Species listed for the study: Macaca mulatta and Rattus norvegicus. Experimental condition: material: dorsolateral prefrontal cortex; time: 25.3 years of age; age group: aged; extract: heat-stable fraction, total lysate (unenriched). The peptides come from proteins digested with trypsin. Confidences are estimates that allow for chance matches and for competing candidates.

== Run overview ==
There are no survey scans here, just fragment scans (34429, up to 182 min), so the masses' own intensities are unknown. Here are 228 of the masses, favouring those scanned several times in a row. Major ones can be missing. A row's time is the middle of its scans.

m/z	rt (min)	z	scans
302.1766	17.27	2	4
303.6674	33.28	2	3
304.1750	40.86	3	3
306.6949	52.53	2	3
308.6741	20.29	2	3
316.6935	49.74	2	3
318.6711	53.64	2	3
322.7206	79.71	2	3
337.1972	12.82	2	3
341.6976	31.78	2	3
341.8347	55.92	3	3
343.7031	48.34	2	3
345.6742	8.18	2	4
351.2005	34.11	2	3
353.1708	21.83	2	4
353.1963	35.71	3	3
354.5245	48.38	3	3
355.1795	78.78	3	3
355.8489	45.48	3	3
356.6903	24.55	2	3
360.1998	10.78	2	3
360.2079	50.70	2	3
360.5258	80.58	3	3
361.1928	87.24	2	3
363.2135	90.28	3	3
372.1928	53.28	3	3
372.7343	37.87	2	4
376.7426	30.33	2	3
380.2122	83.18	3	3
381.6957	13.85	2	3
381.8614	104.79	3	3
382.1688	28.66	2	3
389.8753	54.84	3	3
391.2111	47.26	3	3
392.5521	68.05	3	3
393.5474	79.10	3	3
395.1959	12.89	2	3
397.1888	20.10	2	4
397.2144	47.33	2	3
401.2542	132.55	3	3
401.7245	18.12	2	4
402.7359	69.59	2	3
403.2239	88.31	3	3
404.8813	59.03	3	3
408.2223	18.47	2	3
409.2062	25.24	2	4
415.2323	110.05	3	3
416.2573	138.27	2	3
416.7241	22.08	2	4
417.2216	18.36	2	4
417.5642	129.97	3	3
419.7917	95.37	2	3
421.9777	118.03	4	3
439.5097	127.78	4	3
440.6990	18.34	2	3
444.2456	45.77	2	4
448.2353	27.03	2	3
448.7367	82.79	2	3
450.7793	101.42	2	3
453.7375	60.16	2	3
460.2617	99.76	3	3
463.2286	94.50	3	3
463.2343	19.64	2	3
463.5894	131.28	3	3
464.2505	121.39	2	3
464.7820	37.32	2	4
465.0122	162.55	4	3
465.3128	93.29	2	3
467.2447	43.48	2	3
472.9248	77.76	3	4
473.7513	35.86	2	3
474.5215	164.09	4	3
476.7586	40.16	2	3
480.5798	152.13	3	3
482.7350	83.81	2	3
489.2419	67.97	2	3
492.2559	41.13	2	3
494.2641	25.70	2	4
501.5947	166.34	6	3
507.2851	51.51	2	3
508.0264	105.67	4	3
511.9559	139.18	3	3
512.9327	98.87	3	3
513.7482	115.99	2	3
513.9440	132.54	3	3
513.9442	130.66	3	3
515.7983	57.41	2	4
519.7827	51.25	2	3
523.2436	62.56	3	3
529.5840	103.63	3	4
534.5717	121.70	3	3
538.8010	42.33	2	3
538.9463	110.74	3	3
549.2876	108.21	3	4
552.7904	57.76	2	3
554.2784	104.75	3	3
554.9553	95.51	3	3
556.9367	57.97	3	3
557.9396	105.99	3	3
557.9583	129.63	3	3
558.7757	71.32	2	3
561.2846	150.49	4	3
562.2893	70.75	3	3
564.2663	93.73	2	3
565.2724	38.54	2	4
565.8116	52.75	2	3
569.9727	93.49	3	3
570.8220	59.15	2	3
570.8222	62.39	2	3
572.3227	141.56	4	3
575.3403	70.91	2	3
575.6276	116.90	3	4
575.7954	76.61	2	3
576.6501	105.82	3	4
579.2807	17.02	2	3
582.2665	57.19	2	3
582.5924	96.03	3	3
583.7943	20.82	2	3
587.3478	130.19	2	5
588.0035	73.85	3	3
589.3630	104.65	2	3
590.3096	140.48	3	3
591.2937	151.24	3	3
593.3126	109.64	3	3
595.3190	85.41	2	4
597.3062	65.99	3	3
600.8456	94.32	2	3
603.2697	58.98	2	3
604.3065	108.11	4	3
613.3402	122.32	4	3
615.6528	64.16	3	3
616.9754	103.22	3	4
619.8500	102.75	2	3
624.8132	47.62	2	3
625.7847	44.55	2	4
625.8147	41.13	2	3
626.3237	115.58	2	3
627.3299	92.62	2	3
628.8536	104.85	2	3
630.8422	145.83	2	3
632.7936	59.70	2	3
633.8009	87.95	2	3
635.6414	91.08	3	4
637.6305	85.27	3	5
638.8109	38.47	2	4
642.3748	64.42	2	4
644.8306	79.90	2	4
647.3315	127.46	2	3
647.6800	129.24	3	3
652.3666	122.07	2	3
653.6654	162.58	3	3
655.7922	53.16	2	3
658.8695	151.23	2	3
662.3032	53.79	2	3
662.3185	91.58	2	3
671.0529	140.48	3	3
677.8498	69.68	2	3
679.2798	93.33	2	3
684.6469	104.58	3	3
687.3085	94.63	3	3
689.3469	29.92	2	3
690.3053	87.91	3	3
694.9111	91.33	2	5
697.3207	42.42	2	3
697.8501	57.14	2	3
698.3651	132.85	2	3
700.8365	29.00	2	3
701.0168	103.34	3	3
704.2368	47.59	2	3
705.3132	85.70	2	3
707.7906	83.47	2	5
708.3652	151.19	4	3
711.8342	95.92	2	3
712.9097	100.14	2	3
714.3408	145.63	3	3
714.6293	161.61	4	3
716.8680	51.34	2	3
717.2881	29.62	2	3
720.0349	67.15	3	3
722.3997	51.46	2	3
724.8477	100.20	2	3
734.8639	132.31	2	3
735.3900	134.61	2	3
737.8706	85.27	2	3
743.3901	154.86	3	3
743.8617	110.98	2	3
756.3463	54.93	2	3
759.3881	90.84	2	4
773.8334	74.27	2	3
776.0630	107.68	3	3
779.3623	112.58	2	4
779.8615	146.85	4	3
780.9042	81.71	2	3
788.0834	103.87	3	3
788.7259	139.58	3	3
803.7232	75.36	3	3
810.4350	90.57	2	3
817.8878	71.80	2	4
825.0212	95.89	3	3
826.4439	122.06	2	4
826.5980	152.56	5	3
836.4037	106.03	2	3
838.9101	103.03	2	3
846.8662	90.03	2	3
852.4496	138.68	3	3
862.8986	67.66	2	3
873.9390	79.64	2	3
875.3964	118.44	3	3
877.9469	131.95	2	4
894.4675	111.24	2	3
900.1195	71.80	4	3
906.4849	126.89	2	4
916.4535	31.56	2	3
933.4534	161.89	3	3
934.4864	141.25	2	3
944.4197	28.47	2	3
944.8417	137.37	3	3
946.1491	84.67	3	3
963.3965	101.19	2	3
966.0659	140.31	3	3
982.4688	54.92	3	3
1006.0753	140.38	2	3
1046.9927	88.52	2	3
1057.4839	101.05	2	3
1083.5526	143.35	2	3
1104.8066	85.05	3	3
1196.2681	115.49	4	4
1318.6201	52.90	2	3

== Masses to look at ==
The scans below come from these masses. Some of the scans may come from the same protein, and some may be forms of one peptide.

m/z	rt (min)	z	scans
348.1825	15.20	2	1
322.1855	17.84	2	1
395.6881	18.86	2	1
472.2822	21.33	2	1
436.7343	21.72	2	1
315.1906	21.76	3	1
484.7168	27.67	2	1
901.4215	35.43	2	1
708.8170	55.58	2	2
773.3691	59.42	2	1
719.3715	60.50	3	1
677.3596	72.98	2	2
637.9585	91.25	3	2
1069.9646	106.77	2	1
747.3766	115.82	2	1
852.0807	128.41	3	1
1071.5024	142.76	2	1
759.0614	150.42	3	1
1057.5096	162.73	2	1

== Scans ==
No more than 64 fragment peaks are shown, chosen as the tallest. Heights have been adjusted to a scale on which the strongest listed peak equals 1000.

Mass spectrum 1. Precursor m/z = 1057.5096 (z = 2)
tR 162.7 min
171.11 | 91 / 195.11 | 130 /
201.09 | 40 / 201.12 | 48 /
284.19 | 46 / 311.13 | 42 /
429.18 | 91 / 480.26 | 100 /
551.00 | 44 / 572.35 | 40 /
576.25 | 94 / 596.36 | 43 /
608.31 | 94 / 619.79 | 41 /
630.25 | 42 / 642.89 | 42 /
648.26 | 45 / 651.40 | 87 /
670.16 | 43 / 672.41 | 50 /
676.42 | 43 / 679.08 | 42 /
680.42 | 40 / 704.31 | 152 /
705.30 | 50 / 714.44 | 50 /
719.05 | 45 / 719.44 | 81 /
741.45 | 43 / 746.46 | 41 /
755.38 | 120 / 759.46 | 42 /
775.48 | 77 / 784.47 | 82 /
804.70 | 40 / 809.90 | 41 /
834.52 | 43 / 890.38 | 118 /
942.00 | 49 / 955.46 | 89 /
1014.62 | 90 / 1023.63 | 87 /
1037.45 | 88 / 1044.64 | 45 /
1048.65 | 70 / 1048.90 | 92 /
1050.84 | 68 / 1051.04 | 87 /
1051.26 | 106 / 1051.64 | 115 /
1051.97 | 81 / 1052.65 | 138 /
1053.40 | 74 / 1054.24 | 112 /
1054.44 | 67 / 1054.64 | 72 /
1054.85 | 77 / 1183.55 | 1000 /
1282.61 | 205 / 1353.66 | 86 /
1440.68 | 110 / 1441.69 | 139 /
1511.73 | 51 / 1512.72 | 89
Assignment: ILSC[Carbamidomethyl]EASAVPMAEFQWFK, 0.99
Peak labels:
171.11 | 91 ? / 195.11 | 130 ? /
201.09 | 40 ? / 201.12 | 48 ? /
284.19 | 46 ? / 311.13 | 42 ? /
429.18 | 91 int(PMAE) / 480.26 | 100 y_3 /
551.00 | 44 ? / 572.35 | 40 ? /
576.25 | 94 int(PMAEF) / 596.36 | 43 ? /
608.31 | 94 y_4 / 619.79 | 41 ? /
630.25 | 42 ? / 642.89 | 42 ? /
648.26 | 45 ? / 651.40 | 87 ? /
670.16 | 43 ? / 672.41 | 50 ? /
676.42 | 43 ? / 679.08 | 42 ? /
680.42 | 40 ? / 704.31 | 152 ? /
705.30 | 50 ? / 714.44 | 50 ? /
719.05 | 45 ? / 719.44 | 81 ? /
741.45 | 43 ? / 746.46 | 41 ? /
755.38 | 120 y_5 / 759.46 | 42 ? /
775.48 | 77 ? / 784.47 | 82 ? /
804.70 | 40 ? / 809.90 | 41 ? /
834.52 | 43 ? / 890.38 | 118 ? /
942.00 | 49 ? / 955.46 | 89 y_7 /
1014.62 | 90 ? / 1023.63 | 87 ? /
1037.45 | 88 ? / 1044.64 | 45 ? /
1048.65 | 70 ? / 1048.90 | 92 ? /
1050.84 | 68 ? / 1051.04 | 87 ? /
1051.26 | 106 ? / 1051.64 | 115 ? /
1051.97 | 81 ? / 1052.65 | 138 ? /
1053.40 | 74 ? / 1054.24 | 112 ? /
1054.44 | 67 ? / 1054.64 | 72 ? /
1054.85 | 77 ? / 1183.55 | 1000 y_9 /
1282.61 | 205 y_10 / 1353.66 | 86 y_11 /
1440.68 | 110 y_12 / 1441.69 | 139 y_12 iso1 /
1511.73 | 51 y_13 / 1512.72 | 89 y_13 iso1

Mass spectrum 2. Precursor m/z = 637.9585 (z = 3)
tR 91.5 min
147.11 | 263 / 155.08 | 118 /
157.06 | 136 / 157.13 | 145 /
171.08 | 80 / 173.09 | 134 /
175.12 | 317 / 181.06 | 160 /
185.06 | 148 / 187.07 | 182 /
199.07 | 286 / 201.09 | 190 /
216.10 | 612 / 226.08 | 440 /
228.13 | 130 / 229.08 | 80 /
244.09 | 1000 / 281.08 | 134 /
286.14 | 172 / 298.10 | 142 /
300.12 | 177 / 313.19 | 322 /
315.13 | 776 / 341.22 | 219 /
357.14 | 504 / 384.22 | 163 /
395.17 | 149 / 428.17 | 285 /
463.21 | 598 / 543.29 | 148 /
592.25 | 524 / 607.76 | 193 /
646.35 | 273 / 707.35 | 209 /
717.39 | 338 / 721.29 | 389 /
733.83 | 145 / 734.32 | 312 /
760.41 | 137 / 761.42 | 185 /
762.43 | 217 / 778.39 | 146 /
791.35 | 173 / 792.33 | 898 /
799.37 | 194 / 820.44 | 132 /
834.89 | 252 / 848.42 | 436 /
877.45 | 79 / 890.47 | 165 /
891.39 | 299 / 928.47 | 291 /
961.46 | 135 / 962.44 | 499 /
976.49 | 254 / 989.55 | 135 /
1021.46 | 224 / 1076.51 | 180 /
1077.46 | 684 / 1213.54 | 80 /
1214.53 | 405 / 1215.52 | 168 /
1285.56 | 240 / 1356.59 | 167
Assignment: unknown

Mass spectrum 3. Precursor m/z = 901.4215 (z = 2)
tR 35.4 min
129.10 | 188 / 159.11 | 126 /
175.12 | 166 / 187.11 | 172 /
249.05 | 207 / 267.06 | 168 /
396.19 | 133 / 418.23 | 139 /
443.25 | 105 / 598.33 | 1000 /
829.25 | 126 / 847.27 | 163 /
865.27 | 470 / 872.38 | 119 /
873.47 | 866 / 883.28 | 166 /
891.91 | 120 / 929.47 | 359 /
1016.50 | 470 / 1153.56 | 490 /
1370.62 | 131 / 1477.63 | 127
Assignment: SVSSASEHSTTEPSPAAR with an M+1 precursor, 0.90
Peak labels:
129.10 | 188 ? / 159.11 | 126 a_2 /
175.12 | 166 y_1 / 187.11 | 172 b_2 /
249.05 | 207 ? / 267.06 | 168 ? /
396.19 | 133 ? / 418.23 | 139 ? /
443.25 | 105 ? / 598.33 | 1000 y_6 /
829.25 | 126 ? / 847.27 | 163 ? /
865.27 | 470 ? / 872.38 | 119 b_9 /
873.47 | 866 ? / 883.28 | 166 ? /
891.91 | 120 parent-18^2 / 929.47 | 359 y_9 /
1016.50 | 470 y_10 / 1153.56 | 490 y_11 /
1370.62 | 131 ? / 1477.63 | 127 ?

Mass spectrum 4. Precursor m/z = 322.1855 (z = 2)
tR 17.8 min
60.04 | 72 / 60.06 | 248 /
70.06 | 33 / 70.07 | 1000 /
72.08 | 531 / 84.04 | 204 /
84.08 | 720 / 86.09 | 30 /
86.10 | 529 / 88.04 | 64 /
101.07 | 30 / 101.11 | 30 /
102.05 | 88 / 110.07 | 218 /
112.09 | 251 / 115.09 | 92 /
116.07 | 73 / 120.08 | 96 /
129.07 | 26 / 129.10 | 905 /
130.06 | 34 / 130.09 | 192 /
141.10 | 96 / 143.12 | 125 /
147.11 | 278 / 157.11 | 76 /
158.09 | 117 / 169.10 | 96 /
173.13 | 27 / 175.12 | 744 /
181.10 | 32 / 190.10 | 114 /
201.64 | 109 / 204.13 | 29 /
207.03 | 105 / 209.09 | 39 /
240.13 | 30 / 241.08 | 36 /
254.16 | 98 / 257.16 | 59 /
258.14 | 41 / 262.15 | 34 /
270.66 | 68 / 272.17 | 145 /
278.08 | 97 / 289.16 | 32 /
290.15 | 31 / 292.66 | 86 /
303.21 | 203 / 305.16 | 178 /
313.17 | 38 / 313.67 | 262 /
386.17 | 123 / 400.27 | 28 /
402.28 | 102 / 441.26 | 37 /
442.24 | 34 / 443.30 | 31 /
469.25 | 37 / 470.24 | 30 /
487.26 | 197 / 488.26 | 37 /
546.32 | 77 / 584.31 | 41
Assignment: unknown

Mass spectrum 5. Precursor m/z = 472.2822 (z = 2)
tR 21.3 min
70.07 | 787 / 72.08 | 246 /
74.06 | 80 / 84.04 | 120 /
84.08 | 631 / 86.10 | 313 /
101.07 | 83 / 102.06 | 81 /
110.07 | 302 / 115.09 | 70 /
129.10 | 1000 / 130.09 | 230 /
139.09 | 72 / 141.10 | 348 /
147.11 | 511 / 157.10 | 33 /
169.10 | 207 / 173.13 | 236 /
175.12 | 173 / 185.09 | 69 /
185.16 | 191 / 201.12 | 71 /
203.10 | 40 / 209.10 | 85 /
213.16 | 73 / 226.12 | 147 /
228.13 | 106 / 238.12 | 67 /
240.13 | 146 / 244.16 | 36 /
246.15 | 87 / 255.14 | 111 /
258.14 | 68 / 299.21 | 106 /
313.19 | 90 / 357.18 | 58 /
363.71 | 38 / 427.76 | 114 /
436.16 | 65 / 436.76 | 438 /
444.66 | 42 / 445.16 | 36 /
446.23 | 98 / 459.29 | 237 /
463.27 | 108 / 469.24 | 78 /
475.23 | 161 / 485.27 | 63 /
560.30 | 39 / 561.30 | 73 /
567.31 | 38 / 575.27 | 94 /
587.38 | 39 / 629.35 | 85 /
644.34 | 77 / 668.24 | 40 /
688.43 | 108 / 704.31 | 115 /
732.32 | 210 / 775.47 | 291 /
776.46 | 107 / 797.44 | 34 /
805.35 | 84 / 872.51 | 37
Assignment: APSTKPSKK, 0.99
Peak labels:
70.07 | 787 immonium P / 72.08 | 246 ? /
74.06 | 80 immonium T / 84.04 | 120 ? /
84.08 | 631 immonium K-17 / 86.10 | 313 ? /
101.07 | 83 ? / 102.06 | 81 ? /
110.07 | 302 ? / 115.09 | 70 ? /
129.10 | 1000 y_1-18 / 130.09 | 230 y_1-17 /
139.09 | 72 ? / 141.10 | 348 a_2 /
147.11 | 511 y_1 / 157.10 | 33 ? /
169.10 | 207 b_2 / 173.13 | 236 ? /
175.12 | 173 ? / 185.09 | 69 ? /
185.16 | 191 ? / 201.12 | 71 ? /
203.10 | 40 ? / 209.10 | 85 ? /
213.16 | 73 ? / 226.12 | 147 ? /
228.13 | 106 a_3 / 238.12 | 67 b_3-18 /
240.13 | 146 ? / 244.16 | 36 ? /
246.15 | 87 ? / 255.14 | 111 ? /
258.14 | 68 ? / 299.21 | 106 ? /
313.19 | 90 int(KPS) / 357.18 | 58 b_4 /
363.71 | 38 ? / 427.76 | 114 y_8-18^2 /
436.16 | 65 ? / 436.76 | 438 y_8^2 /
444.66 | 42 ? / 445.16 | 36 ? /
446.23 | 98 ? / 459.29 | 237 y_4 /
463.27 | 108 parent-18^2 / 469.24 | 78 ? /
475.23 | 161 ? / 485.27 | 63 b_5 /
560.30 | 39 ? / 561.30 | 73 ? /
567.31 | 38 ? / 575.27 | 94 ? /
587.38 | 39 y_5 / 629.35 | 85 ? /
644.34 | 77 ? / 668.24 | 40 ? /
688.43 | 108 y_6 / 704.31 | 115 ? /
732.32 | 210 ? / 775.47 | 291 y_7 /
776.46 | 107 ? / 797.44 | 34 b_8 /
805.35 | 84 ? / 872.51 | 37 y_8

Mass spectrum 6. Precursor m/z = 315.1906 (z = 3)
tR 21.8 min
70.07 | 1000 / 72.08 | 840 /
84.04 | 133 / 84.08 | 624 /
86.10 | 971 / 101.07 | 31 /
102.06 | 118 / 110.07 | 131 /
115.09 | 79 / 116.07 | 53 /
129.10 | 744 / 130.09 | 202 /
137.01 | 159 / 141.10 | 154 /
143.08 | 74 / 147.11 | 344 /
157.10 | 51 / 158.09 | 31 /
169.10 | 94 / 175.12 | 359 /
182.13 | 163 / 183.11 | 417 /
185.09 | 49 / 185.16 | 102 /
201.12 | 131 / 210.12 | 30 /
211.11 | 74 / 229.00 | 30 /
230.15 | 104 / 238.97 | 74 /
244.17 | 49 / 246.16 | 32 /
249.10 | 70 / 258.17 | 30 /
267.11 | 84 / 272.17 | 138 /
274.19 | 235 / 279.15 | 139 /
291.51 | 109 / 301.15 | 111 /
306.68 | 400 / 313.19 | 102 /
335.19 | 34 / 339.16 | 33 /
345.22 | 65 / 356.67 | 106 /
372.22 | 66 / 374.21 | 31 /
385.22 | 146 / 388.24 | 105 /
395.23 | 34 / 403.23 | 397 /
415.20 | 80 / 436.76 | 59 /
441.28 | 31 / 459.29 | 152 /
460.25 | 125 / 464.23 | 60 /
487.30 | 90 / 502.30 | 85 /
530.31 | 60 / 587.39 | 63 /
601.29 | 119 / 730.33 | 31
Same neutral mass as scan 5, in a different charge state and at about the same time. Shared peaks include scan 5's b_2, y_1, y_4, y_5 and y_8^2.
Assignment: APSTKPSKK, 0.99
Peak labels:
70.07 | 1000 immonium P / 72.08 | 840 ? /
84.04 | 133 ? / 84.08 | 624 immonium K-17 /
86.10 | 971 ? / 101.07 | 31 ? /
102.06 | 118 ? / 110.07 | 131 ? /
115.09 | 79 ? / 116.07 | 53 ? /
129.10 | 744 y_1-18 / 130.09 | 202 y_1-17 /
137.01 | 159 ? / 141.10 | 154 a_2 /
143.08 | 74 ? / 147.11 | 344 y_1 /
157.10 | 51 ? / 158.09 | 31 ? /
169.10 | 94 b_2 / 175.12 | 359 ? /
182.13 | 163 ? / 183.11 | 417 ? /
185.09 | 49 ? / 185.16 | 102 ? /
201.12 | 131 ? / 210.12 | 30 ? /
211.11 | 74 ? / 229.00 | 30 ? /
230.15 | 104 y_4^2 / 238.97 | 74 ? /
244.17 | 49 ? / 246.16 | 32 ? /
249.10 | 70 ? / 258.17 | 30 ? /
267.11 | 84 ? / 272.17 | 138 ? /
274.19 | 235 ? / 279.15 | 139 ? /
291.51 | 109 y_8^3 / 301.15 | 111 ? /
306.68 | 400 ? / 313.19 | 102 int(KPS) /
335.19 | 34 ? / 339.16 | 33 b_4-18 /
345.22 | 65 ? / 356.67 | 106 ? /
372.22 | 66 ? / 374.21 | 31 ? /
385.22 | 146 ? / 388.24 | 105 y_7^2 /
395.23 | 34 ? / 403.23 | 397 ? /
415.20 | 80 ? / 436.76 | 59 y_8^2 /
441.28 | 31 y_4-18 / 459.29 | 152 y_4 /
460.25 | 125 ? / 464.23 | 60 ? /
487.30 | 90 ? / 502.30 | 85 ? /
530.31 | 60 ? / 587.39 | 63 y_5 /
601.29 | 119 ? / 730.33 | 31 ?
Probably co-isolated: LVEHESTK, charge 3, m/z 314.83; its peaks: y_3 335.19, y_4 464.23, y_5 601.29, y_6 730.33

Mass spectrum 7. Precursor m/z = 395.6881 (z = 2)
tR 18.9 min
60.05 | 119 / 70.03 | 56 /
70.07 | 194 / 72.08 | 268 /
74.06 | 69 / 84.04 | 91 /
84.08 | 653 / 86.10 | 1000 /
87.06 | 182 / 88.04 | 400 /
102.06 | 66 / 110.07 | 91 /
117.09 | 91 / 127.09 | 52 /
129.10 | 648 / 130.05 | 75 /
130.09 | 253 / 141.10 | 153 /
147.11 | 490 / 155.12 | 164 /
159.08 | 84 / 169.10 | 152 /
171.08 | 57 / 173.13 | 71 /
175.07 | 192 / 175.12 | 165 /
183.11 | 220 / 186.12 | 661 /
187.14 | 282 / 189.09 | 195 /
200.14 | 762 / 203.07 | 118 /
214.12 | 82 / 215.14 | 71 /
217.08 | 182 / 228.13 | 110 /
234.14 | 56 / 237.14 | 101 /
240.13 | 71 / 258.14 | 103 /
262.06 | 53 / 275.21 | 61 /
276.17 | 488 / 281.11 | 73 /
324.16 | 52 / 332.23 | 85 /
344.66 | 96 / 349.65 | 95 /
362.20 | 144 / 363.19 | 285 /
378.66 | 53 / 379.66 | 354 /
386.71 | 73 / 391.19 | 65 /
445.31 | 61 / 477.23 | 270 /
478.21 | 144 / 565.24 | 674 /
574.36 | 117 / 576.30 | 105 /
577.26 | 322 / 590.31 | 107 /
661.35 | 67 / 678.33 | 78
Assignment: NVADDTR, 0.90
Peak labels:
60.05 | 119 ? / 70.03 | 56 ? /
70.07 | 194 ? / 72.08 | 268 immonium V /
74.06 | 69 immonium T / 84.04 | 91 ? /
84.08 | 653 ? / 86.10 | 1000 ? /
87.06 | 182 a_1 / 88.04 | 400 immonium D /
102.06 | 66 ? / 110.07 | 91 ? /
117.09 | 91 ? / 127.09 | 52 ? /
129.10 | 648 ? / 130.05 | 75 ? /
130.09 | 253 ? / 141.10 | 153 ? /
147.11 | 490 ? / 155.12 | 164 ? /
159.08 | 84 ? / 169.10 | 152 ? /
171.08 | 57 ? / 173.13 | 71 ? /
175.07 | 192 ? / 175.12 | 165 y_1 /
183.11 | 220 ? / 186.12 | 661 a_2 /
187.14 | 282 ? / 189.09 | 195 ? /
200.14 | 762 ? / 203.07 | 118 ? /
214.12 | 82 b_2 / 215.14 | 71 ? /
217.08 | 182 ? / 228.13 | 110 ? /
234.14 | 56 ? / 237.14 | 101 ? /
240.13 | 71 ? / 258.14 | 103 ? /
262.06 | 53 ? / 275.21 | 61 ? /
276.17 | 488 y_2 / 281.11 | 73 ? /
324.16 | 52 ? / 332.23 | 85 ? /
344.66 | 96 ? / 349.65 | 95 ? /
362.20 | 144 ? / 363.19 | 285 ? /
378.66 | 53 ? / 379.66 | 354 ? /
386.71 | 73 ? / 391.19 | 65 y_3 /
445.31 | 61 ? / 477.23 | 270 ? /
478.21 | 144 ? / 565.24 | 674 ? /
574.36 | 117 ? / 576.30 | 105 ? /
577.26 | 322 y_5 / 590.31 | 107 ? /
661.35 | 67 ? / 678.33 | 78 ?

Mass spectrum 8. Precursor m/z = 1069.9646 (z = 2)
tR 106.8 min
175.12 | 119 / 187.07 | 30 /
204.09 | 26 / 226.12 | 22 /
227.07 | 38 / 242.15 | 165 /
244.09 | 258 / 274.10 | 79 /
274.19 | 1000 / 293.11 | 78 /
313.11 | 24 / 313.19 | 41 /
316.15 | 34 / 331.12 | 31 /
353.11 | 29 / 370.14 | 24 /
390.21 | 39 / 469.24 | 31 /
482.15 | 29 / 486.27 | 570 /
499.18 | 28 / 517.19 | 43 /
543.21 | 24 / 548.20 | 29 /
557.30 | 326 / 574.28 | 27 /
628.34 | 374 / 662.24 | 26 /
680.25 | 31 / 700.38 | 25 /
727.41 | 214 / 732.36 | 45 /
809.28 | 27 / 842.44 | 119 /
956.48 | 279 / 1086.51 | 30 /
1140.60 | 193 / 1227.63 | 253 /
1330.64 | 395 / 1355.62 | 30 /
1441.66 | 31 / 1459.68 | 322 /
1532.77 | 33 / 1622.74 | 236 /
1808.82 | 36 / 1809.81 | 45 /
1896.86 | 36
Assignment: DQSGEYECSALNDVAAPDVR, 0.99
Peak labels:
175.12 | 119 y_1 / 187.07 | 30 int(GE) /
204.09 | 26 ? / 226.12 | 22 ? /
227.07 | 38 b_2-17 / 242.15 | 165 int(VAA) /
244.09 | 258 b_2 / 274.10 | 79 int(SGE) /
274.19 | 1000 y_2 / 293.11 | 78 int(EY) /
313.11 | 24 b_3-18 / 313.19 | 41 ? /
316.15 | 34 ? / 331.12 | 31 b_3 /
353.11 | 29 ? / 370.14 | 24 b_4-18 /
390.21 | 39 ? / 469.24 | 31 y_4-17 /
482.15 | 29 ? / 486.27 | 570 y_4 /
499.18 | 28 b_5-18 / 517.19 | 43 b_5 /
543.21 | 24 ? / 548.20 | 29 ? /
557.30 | 326 y_5 / 574.28 | 27 ? /
628.34 | 374 y_6 / 662.24 | 26 b_6-18 /
680.25 | 31 b_6 / 700.38 | 25 ? /
727.41 | 214 y_7 / 732.36 | 45 ? /
809.28 | 27 ? / 842.44 | 119 y_8 /
956.48 | 279 y_9 / 1086.51 | 30 ? /
1140.60 | 193 y_11 / 1227.63 | 253 y_12 /
1330.64 | 395 y_13 / 1355.62 | 30 ? /
1441.66 | 31 y_14-18 / 1459.68 | 322 y_14 /
1532.77 | 33 ? / 1622.74 | 236 y_15 /
1808.82 | 36 ? / 1809.81 | 45 ? /
1896.86 | 36 ?

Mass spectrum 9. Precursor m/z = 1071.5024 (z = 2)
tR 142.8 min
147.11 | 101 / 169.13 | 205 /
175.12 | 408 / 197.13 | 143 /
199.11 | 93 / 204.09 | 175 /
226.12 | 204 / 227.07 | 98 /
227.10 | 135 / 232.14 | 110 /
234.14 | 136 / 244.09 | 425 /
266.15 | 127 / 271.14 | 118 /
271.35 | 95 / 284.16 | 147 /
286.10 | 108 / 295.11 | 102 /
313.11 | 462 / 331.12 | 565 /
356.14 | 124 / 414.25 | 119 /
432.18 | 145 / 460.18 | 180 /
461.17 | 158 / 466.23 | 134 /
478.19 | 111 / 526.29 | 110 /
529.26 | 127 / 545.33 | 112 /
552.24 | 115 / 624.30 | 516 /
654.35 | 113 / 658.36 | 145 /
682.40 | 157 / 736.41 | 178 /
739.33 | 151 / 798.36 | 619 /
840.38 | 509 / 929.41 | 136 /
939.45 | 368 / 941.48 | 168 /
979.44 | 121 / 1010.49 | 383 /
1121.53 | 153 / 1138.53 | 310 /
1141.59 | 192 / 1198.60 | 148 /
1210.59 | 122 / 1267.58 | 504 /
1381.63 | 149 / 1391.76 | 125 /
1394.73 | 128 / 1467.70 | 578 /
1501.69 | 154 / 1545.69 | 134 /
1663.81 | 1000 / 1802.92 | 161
Assignment: no reliable match

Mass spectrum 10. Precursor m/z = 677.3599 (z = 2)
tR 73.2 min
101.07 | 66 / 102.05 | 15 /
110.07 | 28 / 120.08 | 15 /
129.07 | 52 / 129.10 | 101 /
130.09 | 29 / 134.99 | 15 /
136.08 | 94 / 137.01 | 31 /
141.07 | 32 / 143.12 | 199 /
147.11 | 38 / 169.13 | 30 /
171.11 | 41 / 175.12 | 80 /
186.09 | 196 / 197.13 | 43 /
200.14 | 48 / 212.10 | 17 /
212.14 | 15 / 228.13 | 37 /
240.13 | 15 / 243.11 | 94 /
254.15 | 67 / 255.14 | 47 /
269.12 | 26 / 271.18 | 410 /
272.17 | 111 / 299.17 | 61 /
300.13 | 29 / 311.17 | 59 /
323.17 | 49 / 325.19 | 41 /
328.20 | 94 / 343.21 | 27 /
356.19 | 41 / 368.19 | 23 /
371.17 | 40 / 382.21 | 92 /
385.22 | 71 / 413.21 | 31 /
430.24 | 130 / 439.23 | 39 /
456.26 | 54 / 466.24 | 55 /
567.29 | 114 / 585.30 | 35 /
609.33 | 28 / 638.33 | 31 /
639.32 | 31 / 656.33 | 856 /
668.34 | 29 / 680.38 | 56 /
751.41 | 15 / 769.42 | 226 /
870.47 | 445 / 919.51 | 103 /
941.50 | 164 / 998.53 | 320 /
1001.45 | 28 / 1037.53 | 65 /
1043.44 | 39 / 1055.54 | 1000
Assignment: AGGIGGATLPESAPR, 0.99
Peak labels:
101.07 | 66 a_2 / 102.05 | 15 immonium E /
110.07 | 28 ? / 120.08 | 15 ? /
129.07 | 52 b_2 / 129.10 | 101 ? /
130.09 | 29 ? / 134.99 | 15 ? /
136.08 | 94 ? / 137.01 | 31 ? /
141.07 | 32 ? / 143.12 | 199 int(GI-28) /
147.11 | 38 ? / 169.13 | 30 ? /
171.11 | 41 int(GI) / 175.12 | 80 y_1 /
186.09 | 196 b_3 / 197.13 | 43 ? /
200.14 | 48 ? / 212.10 | 17 ? /
212.14 | 15 ? / 228.13 | 37 int(GGI) /
240.13 | 15 ? / 243.11 | 94 ? /
254.15 | 67 ? / 255.14 | 47 y_2-17 /
269.12 | 26 ? / 271.18 | 410 a_4 /
272.17 | 111 y_2 / 299.17 | 61 b_4 /
300.13 | 29 ? / 311.17 | 59 ? /
323.17 | 49 ? / 325.19 | 41 ? /
328.20 | 94 a_5 / 343.21 | 27 y_3 /
356.19 | 41 b_5 / 368.19 | 23 ? /
371.17 | 40 ? / 382.21 | 92 ? /
385.22 | 71 y_7^2 / 413.21 | 31 b_6 /
430.24 | 130 y_4 / 439.23 | 39 ? /
456.26 | 54 ? / 466.24 | 55 b_7-18 /
567.29 | 114 b_8-18 / 585.30 | 35 b_8 /
609.33 | 28 ? / 638.33 | 31 y_6-18 /
639.32 | 31 ? / 656.33 | 856 y_6 /
668.34 | 29 ? / 680.38 | 56 b_9-18 /
751.41 | 15 y_7-18 / 769.42 | 226 y_7 /
870.47 | 445 y_8 / 919.51 | 103 ? /
941.50 | 164 y_9 / 998.53 | 320 y_10 /
1001.45 | 28 ? / 1037.53 | 65 y_11-18 /
1043.44 | 39 ? / 1055.54 | 1000 y_11

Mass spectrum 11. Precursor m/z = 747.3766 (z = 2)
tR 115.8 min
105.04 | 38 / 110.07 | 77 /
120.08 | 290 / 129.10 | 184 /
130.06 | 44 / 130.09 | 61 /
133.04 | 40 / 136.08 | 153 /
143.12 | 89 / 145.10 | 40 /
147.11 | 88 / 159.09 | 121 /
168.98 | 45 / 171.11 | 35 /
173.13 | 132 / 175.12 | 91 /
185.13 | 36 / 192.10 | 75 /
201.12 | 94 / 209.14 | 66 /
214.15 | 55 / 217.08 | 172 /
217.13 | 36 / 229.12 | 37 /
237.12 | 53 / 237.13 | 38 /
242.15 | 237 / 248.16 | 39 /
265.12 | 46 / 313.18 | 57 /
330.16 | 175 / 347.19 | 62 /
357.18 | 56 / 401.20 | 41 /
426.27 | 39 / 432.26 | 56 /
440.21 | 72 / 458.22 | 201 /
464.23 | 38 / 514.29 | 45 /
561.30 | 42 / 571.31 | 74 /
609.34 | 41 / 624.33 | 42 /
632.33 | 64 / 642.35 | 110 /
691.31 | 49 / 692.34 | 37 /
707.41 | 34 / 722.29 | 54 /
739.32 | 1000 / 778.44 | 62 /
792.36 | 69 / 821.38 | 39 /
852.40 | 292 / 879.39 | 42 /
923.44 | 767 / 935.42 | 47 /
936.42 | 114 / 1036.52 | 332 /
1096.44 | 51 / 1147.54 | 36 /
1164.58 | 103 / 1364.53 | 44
Assignment: TDIQIALPSGCYGR, 0.99
Peak labels:
105.04 | 38 ? / 110.07 | 77 ? /
120.08 | 290 ? / 129.10 | 184 ? /
130.06 | 44 ? / 130.09 | 61 ? /
133.04 | 40 ? / 136.08 | 153 immonium Y /
143.12 | 89 ? / 145.10 | 40 ? /
147.11 | 88 ? / 159.09 | 121 ? /
168.98 | 45 ? / 171.11 | 35 ? /
173.13 | 132 ? / 175.12 | 91 y_1 /
185.13 | 36 int(IA) / 192.10 | 75 ? /
201.12 | 94 int(DI-28) / 209.14 | 66 ? /
214.15 | 55 int(IQ-28) / 217.08 | 172 b_2 /
217.13 | 36 ? / 229.12 | 37 int(DI) /
237.12 | 53 ? / 237.13 | 38 ? /
242.15 | 237 int(IQ) / 248.16 | 39 ? /
265.12 | 46 ? / 313.18 | 57 int(QIA) /
330.16 | 175 b_3 / 347.19 | 62 ? /
357.18 | 56 int(DIQ) / 401.20 | 41 ? /
426.27 | 39 int(IQIA) / 432.26 | 56 ? /
440.21 | 72 b_4-18 / 458.22 | 201 b_4 /
464.23 | 38 ? / 514.29 | 45 ? /
561.30 | 42 ? / 571.31 | 74 b_5 /
609.34 | 41 ? / 624.33 | 42 b_6-18 /
632.33 | 64 ? / 642.35 | 110 ? /
691.31 | 49 ? / 692.34 | 37 ? /
707.41 | 34 ? / 722.29 | 54 y_7-17 /
739.32 | 1000 y_7 / 778.44 | 62 ? /
792.36 | 69 ? / 821.38 | 39 ? /
852.40 | 292 y_8 / 879.39 | 42 ? /
923.44 | 767 y_9 / 935.42 | 47 ? /
936.42 | 114 ? / 1036.52 | 332 y_10 /
1096.44 | 51 ? / 1147.54 | 36 ? /
1164.58 | 103 y_11 / 1364.53 | 44 ?

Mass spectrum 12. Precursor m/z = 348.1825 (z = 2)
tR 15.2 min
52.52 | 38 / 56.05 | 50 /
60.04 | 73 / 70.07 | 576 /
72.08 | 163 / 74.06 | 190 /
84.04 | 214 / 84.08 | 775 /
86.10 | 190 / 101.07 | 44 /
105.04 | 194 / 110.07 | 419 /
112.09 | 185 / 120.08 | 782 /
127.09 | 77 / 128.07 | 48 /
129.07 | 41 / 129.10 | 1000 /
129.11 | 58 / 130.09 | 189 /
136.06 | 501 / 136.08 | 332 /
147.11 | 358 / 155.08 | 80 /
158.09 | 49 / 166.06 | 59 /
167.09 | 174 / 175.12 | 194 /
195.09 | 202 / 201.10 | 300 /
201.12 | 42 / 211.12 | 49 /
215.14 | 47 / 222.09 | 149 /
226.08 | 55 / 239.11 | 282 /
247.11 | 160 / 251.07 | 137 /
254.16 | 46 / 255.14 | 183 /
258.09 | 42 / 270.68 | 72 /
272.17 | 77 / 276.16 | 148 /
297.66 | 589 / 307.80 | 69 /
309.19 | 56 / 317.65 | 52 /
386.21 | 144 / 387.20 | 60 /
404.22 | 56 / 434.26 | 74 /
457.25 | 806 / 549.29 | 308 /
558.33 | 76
Assignment: HTAGGPR, 0.90
Peak labels:
52.52 | 38 ? / 56.05 | 50 ? /
60.04 | 73 ? / 70.07 | 576 immonium P /
72.08 | 163 ? / 74.06 | 190 immonium T /
84.04 | 214 ? / 84.08 | 775 ? /
86.10 | 190 ? / 101.07 | 44 ? /
105.04 | 194 ? / 110.07 | 419 immonium H /
112.09 | 185 immonium R-17 / 120.08 | 782 ? /
127.09 | 77 ? / 128.07 | 48 ? /
129.07 | 41 ? / 129.10 | 1000 ? /
129.11 | 58 immonium R / 130.09 | 189 ? /
136.06 | 501 ? / 136.08 | 332 ? /
147.11 | 358 ? / 155.08 | 80 ? /
158.09 | 49 y_1-17 / 166.06 | 59 ? /
167.09 | 174 ? / 175.12 | 194 y_1 /
195.09 | 202 ? / 201.10 | 300 ? /
201.12 | 42 ? / 211.12 | 49 a_2 /
215.14 | 47 ? / 222.09 | 149 ? /
226.08 | 55 ? / 239.11 | 282 b_2 /
247.11 | 160 ? / 251.07 | 137 ? /
254.16 | 46 y_2-18 / 255.14 | 183 y_2-17 /
258.09 | 42 ? / 270.68 | 72 ? /
272.17 | 77 y_2 / 276.16 | 148 ? /
297.66 | 589 ? / 307.80 | 69 ? /
309.19 | 56 ? / 317.65 | 52 ? /
386.21 | 144 y_4 / 387.20 | 60 ? /
404.22 | 56 ? / 434.26 | 74 ? /
457.25 | 806 y_5 / 549.29 | 308 ? /
558.33 | 76 ?

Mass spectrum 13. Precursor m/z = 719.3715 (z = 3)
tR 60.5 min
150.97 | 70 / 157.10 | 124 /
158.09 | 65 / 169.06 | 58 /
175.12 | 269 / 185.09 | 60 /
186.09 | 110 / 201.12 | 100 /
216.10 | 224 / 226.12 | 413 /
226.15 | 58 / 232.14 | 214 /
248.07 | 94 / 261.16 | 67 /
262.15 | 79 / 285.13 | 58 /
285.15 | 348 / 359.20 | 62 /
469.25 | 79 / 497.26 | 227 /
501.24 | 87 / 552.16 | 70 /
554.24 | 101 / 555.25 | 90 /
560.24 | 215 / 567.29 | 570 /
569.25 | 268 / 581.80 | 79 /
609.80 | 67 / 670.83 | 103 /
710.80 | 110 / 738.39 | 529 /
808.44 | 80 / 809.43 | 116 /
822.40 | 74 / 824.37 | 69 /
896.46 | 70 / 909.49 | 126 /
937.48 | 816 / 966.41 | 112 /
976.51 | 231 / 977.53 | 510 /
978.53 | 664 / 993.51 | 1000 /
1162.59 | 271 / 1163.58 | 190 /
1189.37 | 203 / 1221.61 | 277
Assignment: GQQQRPLEPQPSAPGHSVNK with an M+1 precursor, 0.90
Peak labels:
150.97 | 70 ? / 157.10 | 124 int(PS-28) /
158.09 | 65 a_2 / 169.06 | 58 b_2-17 /
175.12 | 269 ? / 185.09 | 60 int(PS) /
186.09 | 110 b_2 / 201.12 | 100 ? /
216.10 | 224 ? / 226.12 | 413 int(PQ) /
226.15 | 58 ? / 232.14 | 214 ? /
248.07 | 94 ? / 261.16 | 67 y_2 /
262.15 | 79 ? / 285.13 | 58 ? /
285.15 | 348 ? / 359.20 | 62 ? /
469.25 | 79 b_8^2 / 497.26 | 227 y_10^2 /
501.24 | 87 ? / 552.16 | 70 ? /
554.24 | 101 ? / 555.25 | 90 ? /
560.24 | 215 ? / 567.29 | 570 y_5-17 /
569.25 | 268 ? / 581.80 | 79 b_10^2 /
609.80 | 67 ? / 670.83 | 103 ? /
710.80 | 110 ? / 738.39 | 529 y_7 /
808.44 | 80 b_7 / 809.43 | 116 y_8 /
822.40 | 74 ? / 824.37 | 69 ? /
896.46 | 70 y_9 / 909.49 | 126 a_8 /
937.48 | 816 b_8 / 966.41 | 112 ? /
976.51 | 231 y_18-18^2 / 977.53 | 510 ? /
978.53 | 664 ? / 993.51 | 1000 y_10 /
1162.59 | 271 b_10 / 1163.58 | 190 ? /
1189.37 | 203 ? / 1221.61 | 277 ?

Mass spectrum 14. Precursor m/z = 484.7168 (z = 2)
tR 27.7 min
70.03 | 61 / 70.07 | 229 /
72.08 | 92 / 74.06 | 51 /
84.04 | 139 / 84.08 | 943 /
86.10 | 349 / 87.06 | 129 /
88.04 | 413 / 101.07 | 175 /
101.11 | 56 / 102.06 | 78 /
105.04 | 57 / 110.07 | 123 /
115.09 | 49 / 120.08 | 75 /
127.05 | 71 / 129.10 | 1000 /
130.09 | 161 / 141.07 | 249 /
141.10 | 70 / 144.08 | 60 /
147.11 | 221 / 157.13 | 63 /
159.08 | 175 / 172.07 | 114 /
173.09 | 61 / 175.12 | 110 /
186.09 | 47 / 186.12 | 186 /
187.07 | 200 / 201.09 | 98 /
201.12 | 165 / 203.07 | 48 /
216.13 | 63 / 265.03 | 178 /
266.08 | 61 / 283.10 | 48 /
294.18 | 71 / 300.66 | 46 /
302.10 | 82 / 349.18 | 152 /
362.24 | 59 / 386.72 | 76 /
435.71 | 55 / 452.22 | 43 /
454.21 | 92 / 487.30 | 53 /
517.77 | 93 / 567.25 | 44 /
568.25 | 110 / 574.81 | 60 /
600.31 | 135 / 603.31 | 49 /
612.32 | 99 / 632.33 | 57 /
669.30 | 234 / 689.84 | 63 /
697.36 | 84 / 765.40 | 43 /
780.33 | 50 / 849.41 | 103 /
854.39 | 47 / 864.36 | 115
Assignment: NGQTNC[Carbamidomethyl]FK, 0.99
Peak labels:
70.03 | 61 ? / 70.07 | 229 ? /
72.08 | 92 ? / 74.06 | 51 immonium T /
84.04 | 139 immonium Q-17 / 84.08 | 943 immonium K-17 /
86.10 | 349 ? / 87.06 | 129 a_1 /
88.04 | 413 ? / 101.07 | 175 immonium Q /
101.11 | 56 immonium K / 102.06 | 78 ? /
105.04 | 57 ? / 110.07 | 123 ? /
115.09 | 49 ? / 120.08 | 75 immonium F /
127.05 | 71 ? / 129.10 | 1000 y_1-18 /
130.09 | 161 y_1-17 / 141.07 | 249 ? /
141.10 | 70 ? / 144.08 | 60 a_2 /
147.11 | 221 y_1 / 157.13 | 63 ? /
159.08 | 175 ? / 172.07 | 114 b_2 /
173.09 | 61 ? / 175.12 | 110 ? /
186.09 | 47 ? / 186.12 | 186 ? /
187.07 | 200 ? / 201.09 | 98 ? /
201.12 | 165 ? / 203.07 | 48 ? /
216.13 | 63 ? / 265.03 | 178 ? /
266.08 | 61 ? / 283.10 | 48 b_3-17 /
294.18 | 71 y_2 / 300.66 | 46 ? /
302.10 | 82 ? / 349.18 | 152 ? /
362.24 | 59 ? / 386.72 | 76 ? /
435.71 | 55 ? / 452.22 | 43 ? /
454.21 | 92 y_3 / 487.30 | 53 ? /
517.77 | 93 ? / 567.25 | 44 ? /
568.25 | 110 y_4 / 574.81 | 60 ? /
600.31 | 135 ? / 603.31 | 49 ? /
612.32 | 99 ? / 632.33 | 57 ? /
669.30 | 234 y_5 / 689.84 | 63 ? /
697.36 | 84 ? / 765.40 | 43 ? /
780.33 | 50 y_6-17 / 849.41 | 103 ? /
854.39 | 47 ? / 864.36 | 115 ?

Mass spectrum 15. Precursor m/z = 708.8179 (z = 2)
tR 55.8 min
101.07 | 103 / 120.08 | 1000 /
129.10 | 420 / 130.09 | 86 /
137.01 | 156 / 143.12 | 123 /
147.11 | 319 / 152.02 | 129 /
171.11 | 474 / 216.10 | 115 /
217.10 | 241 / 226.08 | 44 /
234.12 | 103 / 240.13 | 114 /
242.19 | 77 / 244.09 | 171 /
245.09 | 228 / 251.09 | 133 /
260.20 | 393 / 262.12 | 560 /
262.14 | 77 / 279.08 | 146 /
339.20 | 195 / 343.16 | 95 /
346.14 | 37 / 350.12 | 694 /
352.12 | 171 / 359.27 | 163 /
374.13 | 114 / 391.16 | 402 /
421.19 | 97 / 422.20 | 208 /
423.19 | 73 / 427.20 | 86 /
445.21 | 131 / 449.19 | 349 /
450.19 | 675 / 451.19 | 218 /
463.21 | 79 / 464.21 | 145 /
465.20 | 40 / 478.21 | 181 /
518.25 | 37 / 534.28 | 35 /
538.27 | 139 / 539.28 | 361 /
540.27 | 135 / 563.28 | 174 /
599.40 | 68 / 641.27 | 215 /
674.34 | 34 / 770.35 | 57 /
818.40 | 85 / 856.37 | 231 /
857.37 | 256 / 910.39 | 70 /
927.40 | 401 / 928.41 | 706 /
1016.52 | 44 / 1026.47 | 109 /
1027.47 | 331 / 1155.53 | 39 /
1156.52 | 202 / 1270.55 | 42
Assignment: FNEVASQYSEDK, 0.99
Peak labels:
101.07 | 103 immonium Q / 120.08 | 1000 immonium F /
129.10 | 420 y_1-18 / 130.09 | 86 y_1-17 /
137.01 | 156 ? / 143.12 | 123 ? /
147.11 | 319 y_1 / 152.02 | 129 ? /
171.11 | 474 ? / 216.10 | 115 ? /
217.10 | 241 ? / 226.08 | 44 ? /
234.12 | 103 a_2 / 240.13 | 114 ? /
242.19 | 77 ? / 244.09 | 171 ? /
245.09 | 228 b_2-17 / 251.09 | 133 ? /
260.20 | 393 ? / 262.12 | 560 b_2 /
262.14 | 77 y_2 / 279.08 | 146 ? /
339.20 | 195 ? / 343.16 | 95 int(NEV) /
346.14 | 37 ? / 350.12 | 694 ? /
352.12 | 171 ? / 359.27 | 163 ? /
374.13 | 114 b_3-17 / 391.16 | 402 b_3 /
421.19 | 97 ? / 422.20 | 208 ? /
423.19 | 73 ? / 427.20 | 86 ? /
445.21 | 131 ? / 449.19 | 349 ? /
450.19 | 675 ? / 451.19 | 218 ? /
463.21 | 79 ? / 464.21 | 145 y_8^2 /
465.20 | 40 ? / 478.21 | 181 y_4 /
518.25 | 37 ? / 534.28 | 35 ? /
538.27 | 139 ? / 539.28 | 361 ? /
540.27 | 135 ? / 563.28 | 174 ? /
599.40 | 68 ? / 641.27 | 215 y_5 /
674.34 | 34 ? / 770.35 | 57 ? /
818.40 | 85 ? / 856.37 | 231 y_7 /
857.37 | 256 ? / 910.39 | 70 y_8-17 /
927.40 | 401 y_8 / 928.41 | 706 ? /
1016.52 | 44 ? / 1026.47 | 109 b_9 /
1027.47 | 331 ? / 1155.53 | 39 y_10 /
1156.52 | 202 ? / 1270.55 | 42 ?

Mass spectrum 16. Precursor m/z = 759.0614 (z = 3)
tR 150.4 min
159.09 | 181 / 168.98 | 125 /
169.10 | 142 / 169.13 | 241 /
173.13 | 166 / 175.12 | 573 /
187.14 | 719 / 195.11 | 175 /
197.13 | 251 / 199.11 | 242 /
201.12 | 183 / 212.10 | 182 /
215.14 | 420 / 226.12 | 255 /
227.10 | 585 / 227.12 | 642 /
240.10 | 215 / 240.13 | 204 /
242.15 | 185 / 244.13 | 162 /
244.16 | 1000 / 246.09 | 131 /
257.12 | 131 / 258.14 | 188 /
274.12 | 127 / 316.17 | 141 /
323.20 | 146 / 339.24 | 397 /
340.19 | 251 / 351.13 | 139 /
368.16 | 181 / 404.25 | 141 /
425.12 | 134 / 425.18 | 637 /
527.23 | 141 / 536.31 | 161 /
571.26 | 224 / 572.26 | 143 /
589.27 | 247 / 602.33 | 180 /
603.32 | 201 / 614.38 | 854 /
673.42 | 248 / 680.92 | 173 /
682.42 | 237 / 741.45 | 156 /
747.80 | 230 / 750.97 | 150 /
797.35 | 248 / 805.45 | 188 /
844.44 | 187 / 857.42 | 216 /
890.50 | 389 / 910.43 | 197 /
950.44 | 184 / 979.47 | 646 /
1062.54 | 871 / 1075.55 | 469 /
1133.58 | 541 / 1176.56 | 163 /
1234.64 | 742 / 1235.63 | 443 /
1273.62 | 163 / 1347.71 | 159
Assignment: QQQGFPEILTAGDFEPLKEK, 0.90
Peak labels:
159.09 | 181 ? / 168.98 | 125 ? /
169.10 | 142 ? / 169.13 | 241 ? /
173.13 | 166 ? / 175.12 | 573 ? /
187.14 | 719 ? / 195.11 | 175 ? /
197.13 | 251 ? / 199.11 | 242 ? /
201.12 | 183 ? / 212.10 | 182 ? /
215.14 | 420 ? / 226.12 | 255 ? /
227.10 | 585 ? / 227.12 | 642 ? /
240.10 | 215 b_2-17 / 240.13 | 204 ? /
242.15 | 185 ? / 244.13 | 162 ? /
244.16 | 1000 ? / 246.09 | 131 ? /
257.12 | 131 b_2 / 258.14 | 188 y_2-18 /
274.12 | 127 ? / 316.17 | 141 ? /
323.20 | 146 ? / 339.24 | 397 int(PLK) /
340.19 | 251 int(PEI) / 351.13 | 139 ? /
368.16 | 181 b_3-17 / 404.25 | 141 y_3 /
425.12 | 134 ? / 425.18 | 637 b_4-17 /
527.23 | 141 ? / 536.31 | 161 ? /
571.26 | 224 b_5-18 / 572.26 | 143 b_5-17 /
589.27 | 247 b_5 / 602.33 | 180 ? /
603.32 | 201 ? / 614.38 | 854 y_5 /
673.42 | 248 ? / 680.92 | 173 ? /
682.42 | 237 ? / 741.45 | 156 ? /
747.80 | 230 ? / 750.97 | 150 ? /
797.35 | 248 b_7-18 / 805.45 | 188 ? /
844.44 | 187 ? / 857.42 | 216 ? /
890.50 | 389 y_7 / 910.43 | 197 b_8-18 /
950.44 | 184 ? / 979.47 | 646 ? /
1062.54 | 871 y_9 / 1075.55 | 469 ? /
1133.58 | 541 y_10 / 1176.56 | 163 ? /
1234.64 | 742 y_11 / 1235.63 | 443 ? /
1273.62 | 163 ? / 1347.71 | 159 y_12

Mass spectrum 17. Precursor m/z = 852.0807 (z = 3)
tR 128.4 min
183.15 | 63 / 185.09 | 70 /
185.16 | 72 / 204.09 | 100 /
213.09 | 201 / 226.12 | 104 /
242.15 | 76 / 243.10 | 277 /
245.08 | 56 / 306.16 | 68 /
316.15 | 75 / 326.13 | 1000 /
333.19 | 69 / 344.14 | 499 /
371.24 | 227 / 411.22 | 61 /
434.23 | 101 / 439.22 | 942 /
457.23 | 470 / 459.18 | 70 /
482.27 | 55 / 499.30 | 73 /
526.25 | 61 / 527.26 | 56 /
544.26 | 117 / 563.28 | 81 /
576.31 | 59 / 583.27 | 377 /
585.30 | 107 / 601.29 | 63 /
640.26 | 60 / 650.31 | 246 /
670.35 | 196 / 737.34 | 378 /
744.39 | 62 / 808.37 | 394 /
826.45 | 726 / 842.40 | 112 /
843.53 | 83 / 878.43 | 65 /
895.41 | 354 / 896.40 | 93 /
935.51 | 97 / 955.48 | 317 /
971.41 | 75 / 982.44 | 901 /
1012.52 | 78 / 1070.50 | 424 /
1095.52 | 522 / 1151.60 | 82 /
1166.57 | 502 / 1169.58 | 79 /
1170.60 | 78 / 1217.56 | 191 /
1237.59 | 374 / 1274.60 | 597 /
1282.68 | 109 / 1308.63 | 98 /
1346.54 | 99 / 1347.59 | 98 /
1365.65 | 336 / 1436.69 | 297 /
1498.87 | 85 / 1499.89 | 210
Assignment: no reliable match
Several fragments fit a peptide of similar m/z: VLRPPGGGSNFSLGFDEPTEQPVR, charge 3, m/z 852.77; its peaks: y_3 371.24, y_4 499.30, y_7 826.45, b_10 935.51, y_8 955.48, y_11 1274.60

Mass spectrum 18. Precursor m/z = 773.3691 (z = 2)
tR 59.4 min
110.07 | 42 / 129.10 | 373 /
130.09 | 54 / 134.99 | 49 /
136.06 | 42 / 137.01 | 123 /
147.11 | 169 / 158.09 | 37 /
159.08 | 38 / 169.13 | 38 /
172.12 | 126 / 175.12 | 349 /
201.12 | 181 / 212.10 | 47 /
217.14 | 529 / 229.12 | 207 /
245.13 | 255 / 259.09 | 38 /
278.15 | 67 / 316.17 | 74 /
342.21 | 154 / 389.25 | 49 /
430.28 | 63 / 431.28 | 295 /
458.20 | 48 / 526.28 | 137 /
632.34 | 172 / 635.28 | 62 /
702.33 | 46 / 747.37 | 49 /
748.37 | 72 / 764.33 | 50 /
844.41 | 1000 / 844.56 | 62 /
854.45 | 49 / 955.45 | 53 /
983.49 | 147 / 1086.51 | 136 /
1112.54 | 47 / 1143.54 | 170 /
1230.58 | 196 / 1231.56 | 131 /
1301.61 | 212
Assignment: MLASGNQPDQDITR, 0.99
Peak labels:
110.07 | 42 ? / 129.10 | 373 ? /
130.09 | 54 ? / 134.99 | 49 ? /
136.06 | 42 ? / 137.01 | 123 ? /
147.11 | 169 ? / 158.09 | 37 y_1-17 /
159.08 | 38 int(AS) / 169.13 | 38 ? /
172.12 | 126 ? / 175.12 | 349 y_1 /
201.12 | 181 int(DI-28) / 212.10 | 47 ? /
217.14 | 529 a_2 / 229.12 | 207 int(DI) /
245.13 | 255 b_2 / 259.09 | 38 ? /
278.15 | 67 ? / 316.17 | 74 b_3 /
342.21 | 154 ? / 389.25 | 49 y_3 /
430.28 | 63 ? / 431.28 | 295 ? /
458.20 | 48 ? / 526.28 | 137 ? /
632.34 | 172 y_5 / 635.28 | 62 ? /
702.33 | 46 b_7 / 747.37 | 49 y_6 /
748.37 | 72 ? / 764.33 | 50 ? /
844.41 | 1000 y_7 / 844.56 | 62 ? /
854.45 | 49 ? / 955.45 | 53 y_8-17 /
983.49 | 147 ? / 1086.51 | 136 y_9 /
1112.54 | 47 ? / 1143.54 | 170 y_10 /
1230.58 | 196 y_11 / 1231.56 | 131 ? /
1301.61 | 212 y_12

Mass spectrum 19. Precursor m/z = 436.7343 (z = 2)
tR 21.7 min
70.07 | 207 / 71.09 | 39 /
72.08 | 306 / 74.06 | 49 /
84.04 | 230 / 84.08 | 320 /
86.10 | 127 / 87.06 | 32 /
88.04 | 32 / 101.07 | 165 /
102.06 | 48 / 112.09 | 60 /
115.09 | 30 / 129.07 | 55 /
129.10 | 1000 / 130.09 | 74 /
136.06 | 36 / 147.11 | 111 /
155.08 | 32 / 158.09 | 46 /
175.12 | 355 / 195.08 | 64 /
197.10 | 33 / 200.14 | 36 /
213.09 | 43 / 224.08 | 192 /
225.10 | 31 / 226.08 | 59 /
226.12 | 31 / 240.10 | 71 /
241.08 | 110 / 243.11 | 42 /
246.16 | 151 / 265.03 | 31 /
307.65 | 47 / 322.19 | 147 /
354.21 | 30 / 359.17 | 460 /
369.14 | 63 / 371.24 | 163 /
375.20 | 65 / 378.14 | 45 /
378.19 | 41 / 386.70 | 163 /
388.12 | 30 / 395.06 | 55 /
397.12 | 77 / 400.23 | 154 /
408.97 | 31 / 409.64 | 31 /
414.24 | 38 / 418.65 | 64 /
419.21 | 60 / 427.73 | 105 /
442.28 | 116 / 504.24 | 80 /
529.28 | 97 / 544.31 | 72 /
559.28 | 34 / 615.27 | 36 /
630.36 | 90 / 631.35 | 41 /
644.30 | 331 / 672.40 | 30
Assignment: QNTSAPVR, 0.98
Peak labels:
70.07 | 207 immonium P / 71.09 | 39 ? /
72.08 | 306 immonium V / 74.06 | 49 immonium T /
84.04 | 230 immonium Q-17 / 84.08 | 320 ? /
86.10 | 127 ? / 87.06 | 32 immonium N /
88.04 | 32 ? / 101.07 | 165 a_1 /
102.06 | 48 ? / 112.09 | 60 immonium R-17 /
115.09 | 30 ? / 129.07 | 55 ? /
129.10 | 1000 ? / 130.09 | 74 ? /
136.06 | 36 ? / 147.11 | 111 ? /
155.08 | 32 ? / 158.09 | 46 y_1-17 /
175.12 | 355 y_1 / 195.08 | 64 ? /
197.10 | 33 ? / 200.14 | 36 ? /
213.09 | 43 ? / 224.08 | 192 ? /
225.10 | 31 b_2-18 / 226.08 | 59 b_2-17 /
226.12 | 31 ? / 240.10 | 71 ? /
241.08 | 110 ? / 243.11 | 42 b_2 /
246.16 | 151 ? / 265.03 | 31 ? /
307.65 | 47 ? / 322.19 | 147 ? /
354.21 | 30 y_3-17 / 359.17 | 460 ? /
369.14 | 63 ? / 371.24 | 163 y_3 /
375.20 | 65 ? / 378.14 | 45 ? /
378.19 | 41 ? / 386.70 | 163 ? /
388.12 | 30 ? / 395.06 | 55 ? /
397.12 | 77 ? / 400.23 | 154 ? /
408.97 | 31 ? / 409.64 | 31 ? /
414.24 | 38 ? / 418.65 | 64 ? /
419.21 | 60 ? / 427.73 | 105 parent-18^2 /
442.28 | 116 y_4 / 504.24 | 80 ? /
529.28 | 97 ? / 544.31 | 72 ? /
559.28 | 34 ? / 615.27 | 36 ? /
630.36 | 90 y_6 / 631.35 | 41 ? /
644.30 | 331 ? / 672.40 | 30 ?

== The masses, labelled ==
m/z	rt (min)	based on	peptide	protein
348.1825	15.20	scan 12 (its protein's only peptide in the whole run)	HTAGGPR	DnaJ (Hsp40) homolog, subfamily B, member 1 (Predicted), isoform CRA_a (A6IYD8) (rests on one peptide)
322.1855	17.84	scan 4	unknown	-
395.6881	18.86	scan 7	NVADDTR	SRSF10
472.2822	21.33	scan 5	APSTKPSKK	BM88 antigen (A0A8J8Y4J7)
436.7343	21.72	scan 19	QNTSAPVR	Myocardin-related transcription factor B (G7NPP3)
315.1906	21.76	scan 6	APSTKPSKK	BM88 antigen (A0A8J8Y4J7)
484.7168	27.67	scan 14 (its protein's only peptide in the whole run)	NGQTNC[Carbamidomethyl]FK	RNASE1 (rests on one peptide)
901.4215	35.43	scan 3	SVSSASEHSTTEPSPAAR with an M+1 precursor	PRR36
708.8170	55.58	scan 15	FNEVASQYSEDK	PIN4
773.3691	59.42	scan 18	MLASGNQPDQDITR	MACF1
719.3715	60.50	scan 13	GQQQRPLEPQPSAPGHSVNK with an M+1 precursor	Myocardin-related transcription factor B (G7NPP3)
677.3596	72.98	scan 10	AGGIGGATLPESAPR	PRR36
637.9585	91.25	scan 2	unknown	-
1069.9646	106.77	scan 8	DQSGEYECSALNDVAAPDVR	Opcml
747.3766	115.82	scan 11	TDIQIALPSGCYGR	DUT
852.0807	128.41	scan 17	unknown	-
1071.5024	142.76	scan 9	unknown	-
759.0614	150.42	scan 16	QQQGFPEILTAGDFEPLKEK	Myocardin-related transcription factor B (G7NPP3)
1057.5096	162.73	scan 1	ILSC[Carbamidomethyl]EASAVPMAEFQWFK	Opcml

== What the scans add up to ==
- Scans 1 and 8: 2 peptides of Opioid-binding protein/cell adhesion molecule (Opcml, P32736, Rattus norvegicus). These scans cover residues 195-214 and 241-258 of its 345 residues.
- Scans 3 and 10: 2 peptides of Proline rich 36 (PRR36, F7AVI8). These scans cover residues 61-75 and 207-224 of its 1326 residues.
- Scans 13, 16 and 19: 3 peptides of Myocardin-related transcription factor B (EGK_12521, G7NPP3). These scans cover residues 8-27, 373-380 and 597-616 of its 1088 residues.